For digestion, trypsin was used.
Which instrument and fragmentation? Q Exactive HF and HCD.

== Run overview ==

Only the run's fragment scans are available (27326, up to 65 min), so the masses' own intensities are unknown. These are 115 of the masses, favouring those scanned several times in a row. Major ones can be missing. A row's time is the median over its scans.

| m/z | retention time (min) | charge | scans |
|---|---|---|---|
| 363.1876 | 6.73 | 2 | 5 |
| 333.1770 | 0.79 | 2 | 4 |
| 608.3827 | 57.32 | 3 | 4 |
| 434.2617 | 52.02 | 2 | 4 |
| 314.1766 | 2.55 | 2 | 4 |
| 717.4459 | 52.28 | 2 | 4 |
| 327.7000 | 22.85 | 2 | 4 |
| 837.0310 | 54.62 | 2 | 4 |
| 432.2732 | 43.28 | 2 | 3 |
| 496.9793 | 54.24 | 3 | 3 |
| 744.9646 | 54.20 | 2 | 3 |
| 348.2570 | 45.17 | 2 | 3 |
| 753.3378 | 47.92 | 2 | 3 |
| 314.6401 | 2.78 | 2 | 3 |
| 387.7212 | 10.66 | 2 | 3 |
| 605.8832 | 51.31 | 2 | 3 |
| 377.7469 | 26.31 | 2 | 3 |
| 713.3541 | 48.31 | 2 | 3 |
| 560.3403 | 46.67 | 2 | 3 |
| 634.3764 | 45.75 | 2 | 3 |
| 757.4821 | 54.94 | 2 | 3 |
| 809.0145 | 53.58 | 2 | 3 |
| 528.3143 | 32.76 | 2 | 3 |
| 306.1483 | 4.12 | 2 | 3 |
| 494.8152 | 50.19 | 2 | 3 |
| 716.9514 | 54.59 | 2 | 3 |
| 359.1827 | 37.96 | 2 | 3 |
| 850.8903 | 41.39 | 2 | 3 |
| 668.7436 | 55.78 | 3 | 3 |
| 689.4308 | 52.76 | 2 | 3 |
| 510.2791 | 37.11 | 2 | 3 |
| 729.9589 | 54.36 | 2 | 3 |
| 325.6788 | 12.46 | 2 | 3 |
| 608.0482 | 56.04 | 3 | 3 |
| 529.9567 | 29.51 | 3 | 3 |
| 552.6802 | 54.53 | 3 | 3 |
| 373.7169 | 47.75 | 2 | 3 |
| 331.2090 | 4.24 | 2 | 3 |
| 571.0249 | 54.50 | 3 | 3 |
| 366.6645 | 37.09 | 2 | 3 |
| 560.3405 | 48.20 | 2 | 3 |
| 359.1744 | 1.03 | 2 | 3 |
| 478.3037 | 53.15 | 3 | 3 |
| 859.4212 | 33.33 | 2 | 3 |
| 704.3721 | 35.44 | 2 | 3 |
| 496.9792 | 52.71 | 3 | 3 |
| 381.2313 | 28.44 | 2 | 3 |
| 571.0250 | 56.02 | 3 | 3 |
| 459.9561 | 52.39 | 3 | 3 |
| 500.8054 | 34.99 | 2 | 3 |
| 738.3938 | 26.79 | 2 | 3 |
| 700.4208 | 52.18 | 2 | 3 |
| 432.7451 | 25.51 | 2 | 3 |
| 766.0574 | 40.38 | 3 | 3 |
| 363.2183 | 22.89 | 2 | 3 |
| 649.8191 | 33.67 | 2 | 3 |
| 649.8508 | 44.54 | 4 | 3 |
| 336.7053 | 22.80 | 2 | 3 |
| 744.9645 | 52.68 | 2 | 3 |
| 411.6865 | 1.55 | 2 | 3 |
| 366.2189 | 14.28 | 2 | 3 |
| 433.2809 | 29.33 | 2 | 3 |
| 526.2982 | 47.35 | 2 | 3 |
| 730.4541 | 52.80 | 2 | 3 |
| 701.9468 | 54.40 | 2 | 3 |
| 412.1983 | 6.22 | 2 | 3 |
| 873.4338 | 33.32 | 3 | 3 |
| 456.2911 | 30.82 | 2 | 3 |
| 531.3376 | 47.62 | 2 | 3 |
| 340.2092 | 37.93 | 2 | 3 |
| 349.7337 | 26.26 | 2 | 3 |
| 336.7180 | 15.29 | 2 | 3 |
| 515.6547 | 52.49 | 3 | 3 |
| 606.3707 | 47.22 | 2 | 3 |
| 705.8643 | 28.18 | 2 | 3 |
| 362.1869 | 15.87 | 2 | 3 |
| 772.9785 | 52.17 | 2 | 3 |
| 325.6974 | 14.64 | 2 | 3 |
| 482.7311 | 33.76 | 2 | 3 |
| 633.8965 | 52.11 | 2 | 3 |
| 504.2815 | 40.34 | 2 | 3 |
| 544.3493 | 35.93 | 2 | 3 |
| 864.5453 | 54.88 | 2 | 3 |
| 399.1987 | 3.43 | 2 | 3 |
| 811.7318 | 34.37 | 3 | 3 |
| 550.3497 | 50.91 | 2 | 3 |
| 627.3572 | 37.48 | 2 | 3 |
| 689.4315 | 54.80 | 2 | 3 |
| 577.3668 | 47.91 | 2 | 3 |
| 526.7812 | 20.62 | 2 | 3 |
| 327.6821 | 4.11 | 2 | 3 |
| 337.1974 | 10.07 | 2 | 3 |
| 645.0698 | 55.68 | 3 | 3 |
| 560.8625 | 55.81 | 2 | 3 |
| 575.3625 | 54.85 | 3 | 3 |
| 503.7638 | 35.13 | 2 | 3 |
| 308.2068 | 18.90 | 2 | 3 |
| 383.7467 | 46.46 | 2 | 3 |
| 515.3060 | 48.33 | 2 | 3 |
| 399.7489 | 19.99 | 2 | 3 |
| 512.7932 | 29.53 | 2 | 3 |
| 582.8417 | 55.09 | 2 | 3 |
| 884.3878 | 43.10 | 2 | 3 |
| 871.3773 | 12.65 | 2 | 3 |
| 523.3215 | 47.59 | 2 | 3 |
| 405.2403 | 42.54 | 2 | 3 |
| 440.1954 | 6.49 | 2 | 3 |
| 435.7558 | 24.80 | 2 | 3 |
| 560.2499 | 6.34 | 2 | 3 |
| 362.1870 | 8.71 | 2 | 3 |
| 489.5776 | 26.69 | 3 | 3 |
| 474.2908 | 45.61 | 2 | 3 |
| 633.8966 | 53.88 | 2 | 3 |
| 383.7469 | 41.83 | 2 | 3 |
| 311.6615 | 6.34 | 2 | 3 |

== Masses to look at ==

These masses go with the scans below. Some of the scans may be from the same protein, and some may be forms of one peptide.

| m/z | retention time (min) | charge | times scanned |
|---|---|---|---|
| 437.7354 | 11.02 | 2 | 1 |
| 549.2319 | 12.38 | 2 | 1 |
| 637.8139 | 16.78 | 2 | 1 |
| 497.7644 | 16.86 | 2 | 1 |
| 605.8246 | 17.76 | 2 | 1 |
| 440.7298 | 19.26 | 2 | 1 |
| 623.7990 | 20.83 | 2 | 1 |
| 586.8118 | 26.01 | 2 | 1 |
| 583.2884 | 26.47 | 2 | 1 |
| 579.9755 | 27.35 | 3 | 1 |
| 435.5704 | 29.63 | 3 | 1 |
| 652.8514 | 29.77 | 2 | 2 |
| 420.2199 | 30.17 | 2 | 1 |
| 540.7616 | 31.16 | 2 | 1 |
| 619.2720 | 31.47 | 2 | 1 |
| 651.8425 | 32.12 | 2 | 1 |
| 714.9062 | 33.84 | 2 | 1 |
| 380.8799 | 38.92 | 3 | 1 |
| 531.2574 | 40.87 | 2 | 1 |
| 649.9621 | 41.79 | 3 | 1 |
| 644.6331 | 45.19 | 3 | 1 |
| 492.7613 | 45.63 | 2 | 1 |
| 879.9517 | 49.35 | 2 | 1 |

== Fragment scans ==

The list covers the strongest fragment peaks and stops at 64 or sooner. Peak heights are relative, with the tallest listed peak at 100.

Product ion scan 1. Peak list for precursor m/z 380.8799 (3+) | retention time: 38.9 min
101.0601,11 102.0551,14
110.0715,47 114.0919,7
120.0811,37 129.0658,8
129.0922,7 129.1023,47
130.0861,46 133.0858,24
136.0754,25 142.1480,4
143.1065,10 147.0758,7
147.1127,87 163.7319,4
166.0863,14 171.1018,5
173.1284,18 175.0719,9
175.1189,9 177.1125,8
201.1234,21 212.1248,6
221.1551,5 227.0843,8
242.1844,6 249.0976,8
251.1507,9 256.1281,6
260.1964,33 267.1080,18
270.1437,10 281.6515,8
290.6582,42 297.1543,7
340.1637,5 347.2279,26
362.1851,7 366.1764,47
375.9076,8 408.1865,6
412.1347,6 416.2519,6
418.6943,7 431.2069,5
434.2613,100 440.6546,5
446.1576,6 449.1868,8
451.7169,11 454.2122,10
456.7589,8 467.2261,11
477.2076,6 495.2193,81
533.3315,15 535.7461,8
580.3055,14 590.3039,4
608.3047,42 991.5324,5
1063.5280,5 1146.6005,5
Putative peptide: DLHELVSSIK
Posterior probability: 0.99
Fragment annotation: imm E (102.06), imm H (110.07), y1-18 (129.10), y1-17 (130.09), internal-SS-28 (147.08), y1 (147.11), internal-SS (175.07), a2 (201.12), y2-18 (242.18), internal-HE-18 (249.10), internal-LH (251.15), y2 (260.20), internal-HE (267.11), y3 (347.23), b3 (366.18), y4-18 (416.25), y4 (434.26), y8^2 (456.76), a4 (467.23), b4-18 (477.21), b4 (495.22), y5 (533.33), a5 (580.31), b5 (608.30)

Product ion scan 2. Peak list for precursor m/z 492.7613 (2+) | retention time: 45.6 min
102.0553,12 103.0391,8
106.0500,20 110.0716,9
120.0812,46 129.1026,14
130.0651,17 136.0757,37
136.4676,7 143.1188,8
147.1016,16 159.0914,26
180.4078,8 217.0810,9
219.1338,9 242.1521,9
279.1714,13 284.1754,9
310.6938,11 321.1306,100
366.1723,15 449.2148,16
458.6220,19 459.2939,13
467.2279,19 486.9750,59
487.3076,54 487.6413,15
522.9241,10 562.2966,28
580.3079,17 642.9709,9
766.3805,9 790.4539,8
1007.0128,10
Putative peptide: DLHTIWIS
Posterior probability: 0.98
Fragment annotation: y1 (106.05), imm H (110.07), imm W (159.09), y2 (219.13), b3 (366.17), b4-18 (449.21), b4 (467.23), b5-18 (562.30), b5 (580.31), b6 (766.38)

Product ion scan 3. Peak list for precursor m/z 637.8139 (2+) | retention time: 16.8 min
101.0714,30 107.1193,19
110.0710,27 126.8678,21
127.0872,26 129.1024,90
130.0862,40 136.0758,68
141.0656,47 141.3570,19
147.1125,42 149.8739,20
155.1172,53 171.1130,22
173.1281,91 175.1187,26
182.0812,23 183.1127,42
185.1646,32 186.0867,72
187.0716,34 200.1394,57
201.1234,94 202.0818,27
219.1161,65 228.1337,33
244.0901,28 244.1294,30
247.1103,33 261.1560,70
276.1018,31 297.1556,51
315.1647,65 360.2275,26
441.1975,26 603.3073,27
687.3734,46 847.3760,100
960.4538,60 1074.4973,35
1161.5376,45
Putative peptide: LSNLDEDQVNK
Posterior probability: 0.99
Fragment annotation: imm Q (101.07), y1-18 (129.10), y1-17 (130.09), y1 (147.11), a2 (173.13), b2-18 (183.11), internal-NL-28 (200.14), b2 (201.12), internal-SN (202.08), internal-NL (228.13), internal-DQ (244.09), y2-17 (244.13), y2 (261.16), b3-18 (297.16), b3 (315.16), y3 (360.23), y5 (603.31), y7 (847.38), y8 (960.45), y9 (1074.50), y10 (1161.54)

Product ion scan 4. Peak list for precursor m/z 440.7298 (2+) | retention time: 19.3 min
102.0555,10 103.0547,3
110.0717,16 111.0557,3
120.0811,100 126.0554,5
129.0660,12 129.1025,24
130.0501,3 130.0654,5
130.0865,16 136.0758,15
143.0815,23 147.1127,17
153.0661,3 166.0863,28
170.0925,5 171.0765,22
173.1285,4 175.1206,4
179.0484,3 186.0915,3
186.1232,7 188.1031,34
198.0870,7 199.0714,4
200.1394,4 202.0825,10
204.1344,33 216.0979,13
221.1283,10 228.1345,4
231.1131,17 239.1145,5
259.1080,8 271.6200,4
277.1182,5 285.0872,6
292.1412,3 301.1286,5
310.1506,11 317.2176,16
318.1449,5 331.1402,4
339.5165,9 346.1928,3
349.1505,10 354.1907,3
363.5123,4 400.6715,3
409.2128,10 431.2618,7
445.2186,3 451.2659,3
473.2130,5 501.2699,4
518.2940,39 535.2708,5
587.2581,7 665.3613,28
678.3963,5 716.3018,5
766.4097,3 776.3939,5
Putative peptide: NTFSNLGK
Posterior probability: 0.99
Fragment annotation: imm F (120.08), y1-18 (129.10), y1-17 (130.09), y1 (147.11), y2-18 (186.12), a2 (188.10), b2-18 (198.09), b2-17 (199.07), internal-NL-28 (200.14), internal-SN (202.08), y2 (204.13), b2 (216.10), internal-NL (228.13), y3 (317.22), internal-FSN-18 (331.14), internal-FSN (349.15), y4 (431.26), y5-17 (501.27), y5 (518.29), y6 (665.36), y7 (766.41)

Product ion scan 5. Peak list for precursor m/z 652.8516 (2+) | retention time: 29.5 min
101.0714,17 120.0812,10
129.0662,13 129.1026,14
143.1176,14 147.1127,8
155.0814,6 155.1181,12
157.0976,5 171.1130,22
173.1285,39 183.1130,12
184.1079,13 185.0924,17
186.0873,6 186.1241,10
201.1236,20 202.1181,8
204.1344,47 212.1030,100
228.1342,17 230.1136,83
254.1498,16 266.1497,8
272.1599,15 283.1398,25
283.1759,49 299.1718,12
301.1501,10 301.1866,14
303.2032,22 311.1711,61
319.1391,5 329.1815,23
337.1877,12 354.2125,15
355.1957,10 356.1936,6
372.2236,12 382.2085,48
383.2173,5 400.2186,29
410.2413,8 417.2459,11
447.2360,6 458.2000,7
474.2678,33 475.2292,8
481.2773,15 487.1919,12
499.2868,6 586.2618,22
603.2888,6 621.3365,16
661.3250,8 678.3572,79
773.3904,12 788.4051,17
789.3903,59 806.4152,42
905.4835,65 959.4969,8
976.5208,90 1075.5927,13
Putative peptide: GATVAVQGFGNVGK
Posterior probability: 0.99
Fragment annotation: a2 (101.07), imm F (120.08), b2 (129.07), y1-18 (129.10), internal-VA-28 (143.12), y1 (147.11), internal-VG (157.10), internal-VA (171.11), internal-TV-28 (173.13), internal-TV-18 (183.11), internal-QG (186.09), y2-18 (186.12), internal-TV (201.12), a3 (202.12), y2 (204.13), b3-18 (212.10), internal-VQ (228.13), b3 (230.11), internal-ATV-18 (254.15), internal-ATV (272.16), internal-AVQ (299.17), a4 (301.19), y3 (303.20), b4-18 (311.17), internal-FGN (319.14), b4 (329.18), internal-AVQG (356.19), a5 (372.22), b5-18 (382.21), b5 (400.22), y4 (417.25), y5 (474.27), b6-18 (481.28), b6 (499.29), y6 (621.34), y7-17 (661.33), y7 (678.36), y8-17 (789.39), y8 (806.42), y9 (905.48), y10-17 (959.50), y10 (976.52), y11 (1075.59)

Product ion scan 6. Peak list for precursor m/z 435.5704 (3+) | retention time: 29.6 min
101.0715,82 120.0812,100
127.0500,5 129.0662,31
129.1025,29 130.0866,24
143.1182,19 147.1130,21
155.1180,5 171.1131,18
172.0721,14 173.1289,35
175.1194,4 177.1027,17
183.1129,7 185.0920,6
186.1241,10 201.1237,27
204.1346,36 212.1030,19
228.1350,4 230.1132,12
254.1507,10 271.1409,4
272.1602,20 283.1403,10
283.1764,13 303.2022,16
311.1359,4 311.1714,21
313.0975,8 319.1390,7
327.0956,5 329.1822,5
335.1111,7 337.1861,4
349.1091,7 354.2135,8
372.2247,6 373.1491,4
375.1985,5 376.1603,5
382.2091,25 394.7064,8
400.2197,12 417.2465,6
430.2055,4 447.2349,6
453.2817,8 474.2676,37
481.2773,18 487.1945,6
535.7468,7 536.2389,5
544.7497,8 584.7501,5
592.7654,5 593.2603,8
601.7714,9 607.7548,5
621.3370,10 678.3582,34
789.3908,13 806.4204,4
Same neutral mass as scan 5, at another charge and at about the same time. Recurring here: that scan's y1, y2, y3, y4, y5, y6, y7 and y8.
Putative peptide: GATVAVQGFGNVGK
Posterior probability: 0.99
Fragment annotation: a2 (101.07), imm F (120.08), b2 (129.07), y1-18 (129.10), y1-17 (130.09), internal-VA-28 (143.12), y1 (147.11), internal-VA (171.11), internal-GN (172.07), internal-TV-28 (173.13), internal-TV-18 (183.11), y2-18 (186.12), internal-TV (201.12), y2 (204.13), b3-18 (212.10), internal-VQ (228.14), b3 (230.11), internal-ATV-18 (254.15), internal-GNV (271.14), internal-ATV (272.16), y3 (303.20), y6^2 (311.17), internal-FGN (319.14), b4 (329.18), a5 (372.22), internal-GFGN (376.16), b5-18 (382.21), b5 (400.22), y4 (417.25), y5 (474.27), b6-18 (481.28), y6 (621.34), y7 (678.36), y8-17 (789.39), y8 (806.42)

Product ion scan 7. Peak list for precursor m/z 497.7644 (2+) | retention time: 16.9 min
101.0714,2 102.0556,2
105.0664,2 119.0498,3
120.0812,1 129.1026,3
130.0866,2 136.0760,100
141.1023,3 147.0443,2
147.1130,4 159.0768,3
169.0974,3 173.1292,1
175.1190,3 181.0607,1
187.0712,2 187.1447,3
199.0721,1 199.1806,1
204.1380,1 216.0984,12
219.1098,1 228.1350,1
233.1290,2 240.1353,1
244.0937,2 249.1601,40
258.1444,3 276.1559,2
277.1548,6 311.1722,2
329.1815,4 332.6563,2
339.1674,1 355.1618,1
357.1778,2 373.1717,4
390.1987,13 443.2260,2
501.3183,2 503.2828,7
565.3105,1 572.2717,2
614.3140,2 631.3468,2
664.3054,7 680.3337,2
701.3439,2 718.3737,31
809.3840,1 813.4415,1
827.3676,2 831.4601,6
Putative peptide: YLSQINEK
Posterior probability: 0.99
Fragment annotation: imm Q (101.07), imm E (102.06), y1-18 (129.10), y1-17 (130.09), imm Y (136.08), y1 (147.11), internal-SQ (216.10), internal-IN (228.14), internal-NE (244.09), a2 (249.16), y2-18 (258.14), y2 (276.16), b2 (277.15), internal-LSQ-18 (311.17), internal-LSQ (329.18), internal-INE-18 (339.17), internal-INE (357.18), y3-17 (373.17), y3 (390.20), internal-SQIN (443.23), y4 (503.28), y5-17 (614.31), y5 (631.35), y6-17 (701.34), y6 (718.37), y7-18 (813.44), y7 (831.46)

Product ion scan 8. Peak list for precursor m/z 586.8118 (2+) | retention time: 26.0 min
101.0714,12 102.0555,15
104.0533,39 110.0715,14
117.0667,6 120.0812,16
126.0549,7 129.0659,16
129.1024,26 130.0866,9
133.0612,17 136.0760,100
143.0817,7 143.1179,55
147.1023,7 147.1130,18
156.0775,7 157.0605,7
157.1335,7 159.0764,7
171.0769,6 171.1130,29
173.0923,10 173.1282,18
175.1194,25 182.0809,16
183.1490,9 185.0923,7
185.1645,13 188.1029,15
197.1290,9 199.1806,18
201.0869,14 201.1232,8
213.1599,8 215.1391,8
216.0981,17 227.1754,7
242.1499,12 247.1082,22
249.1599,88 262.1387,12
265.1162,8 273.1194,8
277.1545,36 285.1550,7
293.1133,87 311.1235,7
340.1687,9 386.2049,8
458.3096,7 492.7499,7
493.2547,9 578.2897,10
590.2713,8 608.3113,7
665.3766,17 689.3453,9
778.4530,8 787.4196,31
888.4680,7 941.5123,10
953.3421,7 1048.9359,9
Putative peptide: GLNTPTDIVDK
Posterior probability: 0.75
Fragment annotation: y1-18 (129.10), y1-17 (130.09), a2 (143.12), y1 (147.11), b2 (171.11), y2 (262.14), b3 (285.16), b4 (386.20), y9-18^2 (492.75), y7 (787.42), y8 (888.47)

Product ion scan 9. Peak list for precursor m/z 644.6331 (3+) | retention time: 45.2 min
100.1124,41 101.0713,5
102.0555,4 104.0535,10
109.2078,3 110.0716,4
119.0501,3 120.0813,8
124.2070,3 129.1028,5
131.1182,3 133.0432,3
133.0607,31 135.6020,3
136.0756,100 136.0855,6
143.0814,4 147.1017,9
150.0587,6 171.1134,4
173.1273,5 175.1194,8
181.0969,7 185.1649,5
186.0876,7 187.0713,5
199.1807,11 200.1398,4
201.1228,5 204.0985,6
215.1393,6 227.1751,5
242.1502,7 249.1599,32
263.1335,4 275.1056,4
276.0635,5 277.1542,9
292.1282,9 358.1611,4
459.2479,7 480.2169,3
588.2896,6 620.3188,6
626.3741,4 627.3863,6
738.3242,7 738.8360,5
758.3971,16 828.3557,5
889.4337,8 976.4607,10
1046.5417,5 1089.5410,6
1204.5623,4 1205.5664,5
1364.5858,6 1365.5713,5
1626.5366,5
Putative peptide: YIYQC(cam)DLSMGLEHFR
Posterior probability: 0.99
Fragment annotation: imm Q (101.07), imm E (102.06), imm M (104.05), imm H (110.07), imm F (120.08), imm C(cam) (133.04), imm Y (136.08), internal-GL (171.11), internal-LS-28 (173.13), y1 (175.12), internal-LS (201.12), a2 (249.16), internal-C(cam)D (276.06), b2 (277.15), internal-YQ (292.13), y3 (459.25), y8-17^2 (480.22), y4 (588.29), y12-17^2 (738.32), y6 (758.40), y13^2 (828.36), y7 (889.43), y8 (976.46), y9 (1089.54), y10 (1204.56), y10+i (1205.57), y11 (1364.59)

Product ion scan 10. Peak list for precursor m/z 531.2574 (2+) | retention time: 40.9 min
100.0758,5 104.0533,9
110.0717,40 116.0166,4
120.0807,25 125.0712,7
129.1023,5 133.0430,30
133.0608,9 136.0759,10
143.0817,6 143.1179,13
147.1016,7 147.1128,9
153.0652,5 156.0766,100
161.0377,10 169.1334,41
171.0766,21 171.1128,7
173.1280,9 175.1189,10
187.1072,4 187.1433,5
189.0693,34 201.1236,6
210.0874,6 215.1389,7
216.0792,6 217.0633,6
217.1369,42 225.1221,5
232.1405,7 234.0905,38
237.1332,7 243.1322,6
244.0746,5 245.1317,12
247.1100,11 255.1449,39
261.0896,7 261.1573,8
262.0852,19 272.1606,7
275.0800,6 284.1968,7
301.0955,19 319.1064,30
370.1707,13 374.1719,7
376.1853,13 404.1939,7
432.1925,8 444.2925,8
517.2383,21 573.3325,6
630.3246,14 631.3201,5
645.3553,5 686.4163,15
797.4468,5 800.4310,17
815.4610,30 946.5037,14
Putative peptide: C(cam)TGLIFDVH
Posterior probability: 0.99
Fragment annotation: imm H (110.07), imm F (120.08), a1 (133.04), internal-GL-28 (143.12), y1 (156.08), internal-GL (171.11), a2 (234.09), y2-18 (237.13), b2-18 (244.07), y2 (255.14), internal-IF (261.16), b2 (262.09), internal-TGL (272.16), internal-GLI (284.20), b3-18 (301.10), b3 (319.11), y3 (370.17), internal-IFD (376.19), a4 (404.19), b4 (432.19), y4 (517.24), y5 (630.32), y7 (800.43)

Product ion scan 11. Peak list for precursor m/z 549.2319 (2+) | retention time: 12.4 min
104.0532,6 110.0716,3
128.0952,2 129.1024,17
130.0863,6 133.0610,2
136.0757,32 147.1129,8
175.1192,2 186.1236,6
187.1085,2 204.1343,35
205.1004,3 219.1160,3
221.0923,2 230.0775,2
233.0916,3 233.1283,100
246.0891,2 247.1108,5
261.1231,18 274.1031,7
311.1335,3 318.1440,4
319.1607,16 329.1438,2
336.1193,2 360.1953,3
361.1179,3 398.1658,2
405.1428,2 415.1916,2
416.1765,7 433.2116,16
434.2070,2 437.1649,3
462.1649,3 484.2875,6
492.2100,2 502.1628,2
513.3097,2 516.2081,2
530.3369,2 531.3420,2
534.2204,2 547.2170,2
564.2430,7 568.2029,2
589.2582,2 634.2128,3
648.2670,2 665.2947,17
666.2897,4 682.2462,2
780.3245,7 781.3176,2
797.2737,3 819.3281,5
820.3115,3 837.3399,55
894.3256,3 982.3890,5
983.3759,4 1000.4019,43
Putative peptide: PYGDTMNDGK
Posterior probability: 0.99
Fragment annotation: imm M (104.05), y1-18 (129.10), y1-17 (130.09), imm Y (136.08), y1 (147.11), y2-18 (186.12), y2-17 (187.11), y2 (204.13), internal-YG (221.09), internal-ND (230.08), a2 (233.13), internal-MN (246.09), b2 (261.12), internal-GDT (274.10), b3 (318.14), y3 (319.16), internal-YGD (336.12), internal-MND (361.12), internal-GDTM (405.14), y4-18 (415.19), y4-17 (416.18), internal-YGDT (437.16), internal-DTMN (462.16), b5-18 (516.21), b5 (534.22), y5-17 (547.22), y5 (564.24), y6-17 (648.27), y6 (665.29), y7 (780.32), y8-18 (819.33), y8-17 (820.31), y8 (837.34), b8 (894.33), y9-18 (982.39), y9-17 (983.38), y9 (1000.40)

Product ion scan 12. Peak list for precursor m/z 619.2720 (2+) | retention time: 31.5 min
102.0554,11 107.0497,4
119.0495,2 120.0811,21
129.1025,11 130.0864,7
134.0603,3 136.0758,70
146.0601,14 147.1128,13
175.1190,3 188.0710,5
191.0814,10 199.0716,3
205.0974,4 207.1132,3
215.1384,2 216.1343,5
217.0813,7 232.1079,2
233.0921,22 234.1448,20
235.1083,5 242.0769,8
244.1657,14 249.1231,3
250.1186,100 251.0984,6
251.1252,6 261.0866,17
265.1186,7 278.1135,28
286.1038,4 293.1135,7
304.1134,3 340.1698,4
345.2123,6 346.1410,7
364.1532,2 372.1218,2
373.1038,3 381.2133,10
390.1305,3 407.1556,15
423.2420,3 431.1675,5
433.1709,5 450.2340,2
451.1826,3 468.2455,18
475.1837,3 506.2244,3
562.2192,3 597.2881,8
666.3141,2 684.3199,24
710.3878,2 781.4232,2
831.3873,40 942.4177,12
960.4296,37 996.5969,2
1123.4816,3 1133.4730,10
Putative peptide: NYEFSESFSK
Posterior probability: 0.99
Fragment annotation: imm E (102.06), imm F (120.08), y1-18 (129.10), y1-17 (130.09), imm Y (136.08), y1 (147.11), internal-SE-18 (199.07), internal-FS-28 (207.11), y2-18 (216.13), internal-SE (217.08), y2 (234.14), internal-FS (235.11), a2 (250.12), b2-17 (261.09), internal-YE-28 (265.12), b2 (278.11), internal-SES-18 (286.10), internal-YE (293.11), internal-SES (304.11), internal-EFS-18 (346.14), internal-EFS (364.15), y3 (381.21), b3-17 (390.13), b3 (407.16), y4-18 (450.23), internal-FSES (451.18), y4 (468.25), y5 (597.29), y6-18 (666.31), y6 (684.32), y7 (831.39), y8-18 (942.42), y8 (960.43)

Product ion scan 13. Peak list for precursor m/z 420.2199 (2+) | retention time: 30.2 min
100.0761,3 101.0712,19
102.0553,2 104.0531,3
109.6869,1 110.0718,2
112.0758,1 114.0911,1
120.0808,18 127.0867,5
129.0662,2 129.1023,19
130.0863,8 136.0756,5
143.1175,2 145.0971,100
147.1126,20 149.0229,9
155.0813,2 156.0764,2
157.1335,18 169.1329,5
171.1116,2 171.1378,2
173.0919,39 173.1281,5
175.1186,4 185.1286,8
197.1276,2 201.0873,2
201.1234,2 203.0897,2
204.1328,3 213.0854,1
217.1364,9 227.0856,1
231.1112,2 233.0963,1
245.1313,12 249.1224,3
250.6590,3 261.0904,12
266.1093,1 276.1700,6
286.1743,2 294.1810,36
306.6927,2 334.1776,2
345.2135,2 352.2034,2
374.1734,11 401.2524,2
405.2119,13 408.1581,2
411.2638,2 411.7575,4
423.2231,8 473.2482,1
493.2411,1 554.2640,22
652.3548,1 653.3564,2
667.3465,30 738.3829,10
Putative peptide: TALMEFK
Posterior probability: 0.99
Fragment annotation: imm E (102.06), imm M (104.05), imm F (120.08), y1-18 (129.10), y1-17 (130.09), a2 (145.10), y1 (147.11), b2-18 (155.08), internal-AL-28 (157.13), b2 (173.09), internal-AL (185.13), internal-LM-28 (217.14), internal-ME-28 (233.10), internal-LM (245.13), internal-ME (261.09), y2-18 (276.17), b3 (286.17), y2 (294.18), y5^2 (334.18), internal-LME (374.17), y3-18 (405.21), internal-MEF (408.16), y3 (423.22), y4 (554.26), y5 (667.35), y6 (738.38)

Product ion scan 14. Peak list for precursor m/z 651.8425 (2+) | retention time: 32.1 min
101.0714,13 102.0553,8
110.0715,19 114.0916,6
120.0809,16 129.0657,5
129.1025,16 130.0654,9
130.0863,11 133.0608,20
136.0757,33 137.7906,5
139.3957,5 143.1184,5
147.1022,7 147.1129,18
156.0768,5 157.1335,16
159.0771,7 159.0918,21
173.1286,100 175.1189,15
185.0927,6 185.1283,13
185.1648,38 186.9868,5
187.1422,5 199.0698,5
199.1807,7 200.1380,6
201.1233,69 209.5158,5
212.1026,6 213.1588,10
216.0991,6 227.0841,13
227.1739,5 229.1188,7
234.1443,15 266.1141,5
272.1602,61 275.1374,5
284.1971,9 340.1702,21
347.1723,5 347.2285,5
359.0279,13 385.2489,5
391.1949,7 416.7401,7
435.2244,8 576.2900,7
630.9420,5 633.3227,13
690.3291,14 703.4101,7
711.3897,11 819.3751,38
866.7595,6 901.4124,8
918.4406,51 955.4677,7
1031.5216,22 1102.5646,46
Putative peptide: TVAIVENGSWAR
Posterior probability: 0.99
Fragment annotation: imm E (102.06), internal-AI-28 (157.13), imm W (159.09), a2 (173.13), y1 (175.12), internal-AI (185.13), internal-IV-28 (185.16), b2 (201.12), internal-IV (213.16), internal-VE (229.12), b3 (272.16), internal-VAI (284.20), b4 (385.25), y5 (576.29), y6 (690.33), y7 (819.38), y8-17 (901.41), y8 (918.44), y9 (1031.52), y10 (1102.56)

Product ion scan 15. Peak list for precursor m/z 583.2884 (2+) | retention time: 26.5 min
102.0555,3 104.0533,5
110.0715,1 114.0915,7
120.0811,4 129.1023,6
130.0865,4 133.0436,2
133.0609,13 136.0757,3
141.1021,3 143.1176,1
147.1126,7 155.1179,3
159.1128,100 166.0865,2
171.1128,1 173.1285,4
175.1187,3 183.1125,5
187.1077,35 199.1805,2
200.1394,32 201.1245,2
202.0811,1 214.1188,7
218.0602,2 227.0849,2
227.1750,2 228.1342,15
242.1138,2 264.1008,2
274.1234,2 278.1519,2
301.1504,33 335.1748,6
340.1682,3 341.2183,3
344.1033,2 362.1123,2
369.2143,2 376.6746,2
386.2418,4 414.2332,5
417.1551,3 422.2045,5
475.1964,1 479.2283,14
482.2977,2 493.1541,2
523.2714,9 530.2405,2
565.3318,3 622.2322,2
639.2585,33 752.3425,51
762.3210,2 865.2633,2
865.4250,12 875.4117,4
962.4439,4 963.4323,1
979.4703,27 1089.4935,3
Putative peptide: SVNIIC(cam)GSGMK
Posterior probability: 0.99
Fragment annotation: imm M (104.05), y1-18 (129.10), y1-17 (130.09), imm C(cam) (133.04), y1 (147.11), a2 (159.11), b2 (187.11), internal-II-28 (199.18), internal-NI-28 (200.14), internal-GSG (202.08), internal-VN (214.12), internal-C(cam)G (218.06), internal-II (227.18), internal-NI (228.13), internal-IC(cam) (274.12), y2 (278.15), b3 (301.15), y3 (335.17), internal-NII (341.22), internal-C(cam)GSG (362.11), y7^2 (376.67), a4 (386.24), b4 (414.23), y4 (422.20), y5 (479.23), y6-17 (622.23), y6 (639.26), y7 (752.34), y8 (865.43), y9-17 (962.44), y9 (979.47)

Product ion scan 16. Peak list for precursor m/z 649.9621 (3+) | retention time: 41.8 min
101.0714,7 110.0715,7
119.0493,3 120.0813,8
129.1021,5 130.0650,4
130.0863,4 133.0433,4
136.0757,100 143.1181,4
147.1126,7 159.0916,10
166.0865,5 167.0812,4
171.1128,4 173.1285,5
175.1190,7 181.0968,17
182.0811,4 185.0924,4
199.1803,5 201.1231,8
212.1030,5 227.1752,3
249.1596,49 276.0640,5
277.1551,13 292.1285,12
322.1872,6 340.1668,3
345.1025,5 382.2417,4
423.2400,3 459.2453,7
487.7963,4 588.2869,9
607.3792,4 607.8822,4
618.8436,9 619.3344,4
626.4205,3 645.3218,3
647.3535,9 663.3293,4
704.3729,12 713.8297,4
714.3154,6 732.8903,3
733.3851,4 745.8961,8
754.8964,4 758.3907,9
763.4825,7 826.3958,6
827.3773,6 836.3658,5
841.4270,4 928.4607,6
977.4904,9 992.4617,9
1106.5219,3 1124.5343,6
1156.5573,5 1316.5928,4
Compared with scan 9, this peptide measures about 15.99 Da heavier. Recurring here: that scan's b2, y1, y3, y4 and y6. Shifted by that mass, divided by the ion's charge: that scan's y8 to 992.46, y13^2 to 836.37.
Putative peptide: YIYQC(cam)DLSM(ox)GLEHFR
Posterior probability: 0.99
Fragment annotation: imm Q (101.07), imm H (110.07), imm F (120.08), imm C(cam) (133.04), imm Y (136.08), internal-GL-28 (143.12), internal-GL (171.11), internal-LS-28 (173.13), y1 (175.12), internal-LS (201.12), a2 (249.16), internal-C(cam)D (276.06), b2 (277.16), internal-YQ (292.13), y2 (322.19), y3 (459.25), y4 (588.29), y6 (758.39), y13^2 (836.37), y7-64 (841.43), y8-64 (928.46), y8 (992.46)

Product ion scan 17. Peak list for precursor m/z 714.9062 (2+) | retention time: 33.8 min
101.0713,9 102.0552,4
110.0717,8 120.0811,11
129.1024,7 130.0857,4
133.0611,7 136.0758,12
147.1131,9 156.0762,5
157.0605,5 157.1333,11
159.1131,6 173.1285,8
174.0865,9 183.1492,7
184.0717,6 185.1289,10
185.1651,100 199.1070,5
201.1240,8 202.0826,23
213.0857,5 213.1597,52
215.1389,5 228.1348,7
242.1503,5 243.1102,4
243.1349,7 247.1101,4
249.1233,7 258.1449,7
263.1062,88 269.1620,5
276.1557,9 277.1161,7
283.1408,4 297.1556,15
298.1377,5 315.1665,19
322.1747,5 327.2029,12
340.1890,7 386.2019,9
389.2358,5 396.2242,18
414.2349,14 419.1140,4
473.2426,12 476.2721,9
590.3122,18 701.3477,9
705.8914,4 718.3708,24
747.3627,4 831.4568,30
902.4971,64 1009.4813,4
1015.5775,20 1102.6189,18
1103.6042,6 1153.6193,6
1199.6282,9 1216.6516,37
Putative peptide: VINSLALQNSIEK
Posterior probability: 0.99
Fragment annotation: imm Q (101.07), imm E (102.06), y1-18 (129.10), y1-17 (130.09), y1 (147.11), internal-LA-28 (157.13), internal-SL-28 (173.13), internal-NS-28 (174.09), internal-NS-18 (184.07), internal-LA (185.13), a2 (185.17), internal-SL (201.12), internal-NS (202.08), b2 (213.16), internal-IE-28 (215.14), internal-IN (228.13), internal-LQ (242.15), internal-QN (243.11), internal-IE (243.13), y2-18 (258.14), y2 (276.16), internal-INS-18 (297.16), internal-INS (315.17), b3 (327.20), internal-NSLA (386.20), y3 (389.24), b4-18 (396.22), b4 (414.23), y4 (476.27), y5 (590.31), y6-17 (701.35), y6 (718.37), y7 (831.46), y8 (902.50), y9 (1015.58), y10 (1102.62), y11-17 (1199.63), y11 (1216.65)

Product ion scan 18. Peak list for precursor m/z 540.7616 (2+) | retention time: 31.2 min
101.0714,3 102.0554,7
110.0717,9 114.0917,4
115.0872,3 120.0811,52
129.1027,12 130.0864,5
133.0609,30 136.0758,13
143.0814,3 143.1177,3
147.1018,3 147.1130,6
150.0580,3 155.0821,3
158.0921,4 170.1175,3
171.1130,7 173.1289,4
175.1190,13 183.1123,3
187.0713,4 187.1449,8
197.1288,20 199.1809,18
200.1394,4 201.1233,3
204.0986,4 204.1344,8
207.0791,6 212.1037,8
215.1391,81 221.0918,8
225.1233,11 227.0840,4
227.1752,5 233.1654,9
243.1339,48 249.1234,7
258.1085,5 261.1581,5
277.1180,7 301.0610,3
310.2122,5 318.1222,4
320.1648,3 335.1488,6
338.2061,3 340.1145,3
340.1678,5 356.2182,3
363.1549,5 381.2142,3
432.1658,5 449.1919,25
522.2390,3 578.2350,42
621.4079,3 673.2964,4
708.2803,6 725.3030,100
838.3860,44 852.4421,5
Putative peptide: ELIFENC(cam)R
Posterior probability: 0.99
Fragment annotation: a1 (102.06), imm F (120.08), y1-17 (158.09), y1 (175.12), internal-LI-28 (199.18), a2 (215.14), b2-18 (225.12), internal-LI (227.18), internal-IF-28 (233.17), b2 (243.13), internal-FE-28 (249.12), internal-IF (261.16), internal-FE (277.12), y2-17 (318.12), y2 (335.15), b3-18 (338.21), b3 (356.22), y5^2 (363.15), y3-17 (432.17), y3 (449.19), y4 (578.24), y5-17 (708.28), y5 (725.30), y6 (838.39)

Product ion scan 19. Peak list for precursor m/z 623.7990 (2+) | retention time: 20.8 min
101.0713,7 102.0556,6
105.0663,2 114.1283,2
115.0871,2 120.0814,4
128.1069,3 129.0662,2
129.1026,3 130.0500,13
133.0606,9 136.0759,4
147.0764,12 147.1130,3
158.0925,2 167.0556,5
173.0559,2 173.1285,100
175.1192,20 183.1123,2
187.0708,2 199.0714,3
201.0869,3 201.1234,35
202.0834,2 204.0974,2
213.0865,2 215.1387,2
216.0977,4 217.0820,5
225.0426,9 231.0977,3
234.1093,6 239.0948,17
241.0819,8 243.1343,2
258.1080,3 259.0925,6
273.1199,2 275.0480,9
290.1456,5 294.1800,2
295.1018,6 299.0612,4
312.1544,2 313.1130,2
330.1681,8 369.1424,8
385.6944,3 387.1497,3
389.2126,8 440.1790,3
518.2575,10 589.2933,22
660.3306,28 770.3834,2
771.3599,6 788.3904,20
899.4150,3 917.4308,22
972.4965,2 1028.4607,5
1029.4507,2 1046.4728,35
Putative peptide: SIEEQAAEVDR
Posterior probability: 0.99
Fragment annotation: imm Q (101.07), imm E (102.06), y1-17 (158.09), a2 (173.13), y1 (175.12), b2-18 (183.11), internal-AE (201.09), b2 (201.12), internal-IE-28 (215.14), internal-EE-28 (231.10), internal-EE-18 (241.08), internal-IE (243.13), internal-EQ (258.11), internal-EE (259.09), y2-17 (273.12), y2 (290.15), b3-18 (312.15), b3 (330.17), internal-EEQ-18 (369.14), y7-18^2 (385.69), internal-EEQ (387.15), y3 (389.21), y4 (518.26), y5 (589.29), y6 (660.33), y7-18 (770.38), y7-17 (771.36), y7 (788.39), y8-18 (899.42), y8 (917.43), y9-18 (1028.46), y9-17 (1029.45), y9 (1046.47)

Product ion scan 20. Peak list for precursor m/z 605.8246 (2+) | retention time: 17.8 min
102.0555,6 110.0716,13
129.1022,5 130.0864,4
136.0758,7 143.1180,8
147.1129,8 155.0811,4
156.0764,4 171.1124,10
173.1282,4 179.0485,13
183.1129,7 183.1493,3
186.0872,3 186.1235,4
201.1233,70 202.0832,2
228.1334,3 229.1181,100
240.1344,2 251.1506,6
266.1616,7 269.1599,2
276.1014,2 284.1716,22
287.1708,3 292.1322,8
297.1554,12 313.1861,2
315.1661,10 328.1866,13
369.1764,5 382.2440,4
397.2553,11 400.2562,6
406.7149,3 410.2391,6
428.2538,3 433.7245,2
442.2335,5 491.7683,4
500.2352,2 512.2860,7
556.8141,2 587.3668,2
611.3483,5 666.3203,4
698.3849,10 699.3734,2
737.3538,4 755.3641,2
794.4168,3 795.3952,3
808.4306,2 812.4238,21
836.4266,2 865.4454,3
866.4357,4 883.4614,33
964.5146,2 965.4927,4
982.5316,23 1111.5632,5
Putative peptide: VEVANSVDLHK
Posterior probability: 0.99
Fragment annotation: imm E (102.06), imm H (110.07), y1-18 (129.10), y1-17 (130.09), internal-VA-28 (143.12), y1 (147.11), internal-VA (171.11), internal-AN (186.09), a2 (201.12), internal-NS (202.08), b2 (229.12), internal-LH (251.15), y2-18 (266.16), y2 (284.17), b3 (328.19), y3 (397.26), y7^2 (406.71), y8-17^2 (433.72), y8^2 (442.23), y9^2 (491.77), y4 (512.29), y5 (611.35), y6 (698.38), b7 (699.37), y7-18 (794.42), y7-17 (795.40), y7 (812.42), y8-18 (865.45), y8-17 (866.44), y8 (883.46), y9-18 (964.51), y9 (982.53), y10 (1111.56)

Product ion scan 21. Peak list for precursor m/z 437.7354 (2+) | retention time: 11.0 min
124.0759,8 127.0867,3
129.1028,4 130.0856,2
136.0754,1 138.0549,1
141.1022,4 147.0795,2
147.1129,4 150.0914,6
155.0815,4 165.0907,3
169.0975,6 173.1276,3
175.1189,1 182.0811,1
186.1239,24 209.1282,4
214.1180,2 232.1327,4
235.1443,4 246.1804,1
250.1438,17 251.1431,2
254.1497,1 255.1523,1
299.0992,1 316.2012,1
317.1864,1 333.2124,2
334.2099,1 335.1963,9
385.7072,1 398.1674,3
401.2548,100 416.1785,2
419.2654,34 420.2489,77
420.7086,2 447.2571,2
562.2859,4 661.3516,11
Putative peptide: NVVDNSVK
Posterior probability: 0.90
Fragment annotation: y1-18 (129.10), y1-17 (130.09), y1 (147.11), a2 (186.12), b2 (214.12), y2 (246.18), y3 (333.21), y4 (447.26), y5 (562.29), y6 (661.35)

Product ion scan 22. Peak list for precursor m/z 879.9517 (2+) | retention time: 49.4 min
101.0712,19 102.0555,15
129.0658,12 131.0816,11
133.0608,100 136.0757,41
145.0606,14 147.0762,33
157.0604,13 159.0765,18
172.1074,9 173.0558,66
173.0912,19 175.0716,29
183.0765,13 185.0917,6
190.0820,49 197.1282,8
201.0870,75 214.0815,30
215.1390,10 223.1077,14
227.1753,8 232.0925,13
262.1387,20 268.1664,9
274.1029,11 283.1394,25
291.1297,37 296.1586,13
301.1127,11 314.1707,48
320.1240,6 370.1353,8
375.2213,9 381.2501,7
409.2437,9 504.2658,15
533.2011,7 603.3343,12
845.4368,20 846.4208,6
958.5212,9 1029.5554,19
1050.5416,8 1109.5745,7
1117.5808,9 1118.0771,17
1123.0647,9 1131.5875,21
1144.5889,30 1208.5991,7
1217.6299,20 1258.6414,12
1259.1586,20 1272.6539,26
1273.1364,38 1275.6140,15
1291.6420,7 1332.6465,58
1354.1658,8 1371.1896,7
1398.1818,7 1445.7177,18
Putative peptide: EALLGMDALNQVEIDK
Posterior probability: 0.99
Fragment annotation: imm Q (101.07), a1 (102.06), a2 (173.09), b2-18 (183.08), b2 (201.09), y2 (262.14), b3-18 (296.16), b3 (314.17), y3 (375.22), b4-18 (409.24), y4 (504.27), y5 (603.33), y7 (845.44), y8 (958.52), y9 (1029.56), y10 (1144.59), y11 (1275.61), y12 (1332.65), y13 (1445.72)

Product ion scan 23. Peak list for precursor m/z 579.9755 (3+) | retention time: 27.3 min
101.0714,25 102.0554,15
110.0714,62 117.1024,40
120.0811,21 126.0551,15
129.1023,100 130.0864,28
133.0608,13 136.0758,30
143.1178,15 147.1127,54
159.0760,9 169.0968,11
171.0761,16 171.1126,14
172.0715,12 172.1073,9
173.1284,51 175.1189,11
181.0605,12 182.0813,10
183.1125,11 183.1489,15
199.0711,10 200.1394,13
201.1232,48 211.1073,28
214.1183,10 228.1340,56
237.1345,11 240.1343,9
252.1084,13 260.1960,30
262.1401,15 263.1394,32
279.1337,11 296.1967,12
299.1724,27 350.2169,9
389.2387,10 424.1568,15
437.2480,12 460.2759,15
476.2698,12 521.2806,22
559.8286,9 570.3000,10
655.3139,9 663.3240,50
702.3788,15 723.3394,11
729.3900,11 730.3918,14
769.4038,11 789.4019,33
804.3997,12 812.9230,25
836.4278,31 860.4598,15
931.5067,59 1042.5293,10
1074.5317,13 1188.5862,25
Putative peptide: ISLVHNGDISNQAELK
Posterior probability: 0.99
Fragment annotation: imm Q (101.07), imm E (102.06), imm H (110.07), y1-18 (129.10), y1-17 (130.09), y1 (147.11), internal-NG (172.07), a2 (173.13), b2-18 (183.11), b2 (201.12), internal-VH (237.13), internal-HN (252.11), y2 (260.20), b3-18 (296.20), internal-LVH (350.22), y3 (389.24), internal-HNGD (424.16), internal-SLVH (437.25), y4 (460.28), y12^2 (663.32), y6 (702.38), y14^2 (769.40), y7 (789.40), y15-17^2 (804.40), y15^2 (812.92), b8 (836.43), b9-18 (931.51), y10 (1074.53), y11 (1188.59)

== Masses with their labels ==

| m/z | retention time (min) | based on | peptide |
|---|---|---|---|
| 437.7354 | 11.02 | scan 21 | NVVDNSVK |
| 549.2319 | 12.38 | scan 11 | PYGDTMNDGK |
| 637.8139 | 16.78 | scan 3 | LSNLDEDQVNK |
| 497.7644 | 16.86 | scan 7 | YLSQINEK |
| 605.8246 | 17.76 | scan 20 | VEVANSVDLHK |
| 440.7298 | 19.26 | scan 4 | NTFSNLGK |
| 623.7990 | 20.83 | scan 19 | SIEEQAAEVDR |
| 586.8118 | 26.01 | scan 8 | GLNTPTDIVDK (uncertain) |
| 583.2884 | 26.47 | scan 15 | SVNIIC(cam)GSGMK |
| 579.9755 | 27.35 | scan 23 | ISLVHNGDISNQAELK |
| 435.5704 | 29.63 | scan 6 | GATVAVQGFGNVGK |
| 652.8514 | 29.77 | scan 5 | GATVAVQGFGNVGK |
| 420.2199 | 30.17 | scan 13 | TALMEFK |
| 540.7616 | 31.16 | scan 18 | ELIFENC(cam)R |
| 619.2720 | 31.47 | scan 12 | NYEFSESFSK |
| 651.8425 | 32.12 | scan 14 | TVAIVENGSWAR |
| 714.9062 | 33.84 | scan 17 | VINSLALQNSIEK |
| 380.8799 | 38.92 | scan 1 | DLHELVSSIK |
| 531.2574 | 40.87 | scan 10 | C(cam)TGLIFDVH |
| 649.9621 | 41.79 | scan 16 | YIYQC(cam)DLSM(ox)GLEHFR |
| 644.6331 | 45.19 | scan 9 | YIYQC(cam)DLSMGLEHFR |
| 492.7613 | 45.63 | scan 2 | DLHTIWIS |
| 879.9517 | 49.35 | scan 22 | EALLGMDALNQVEIDK |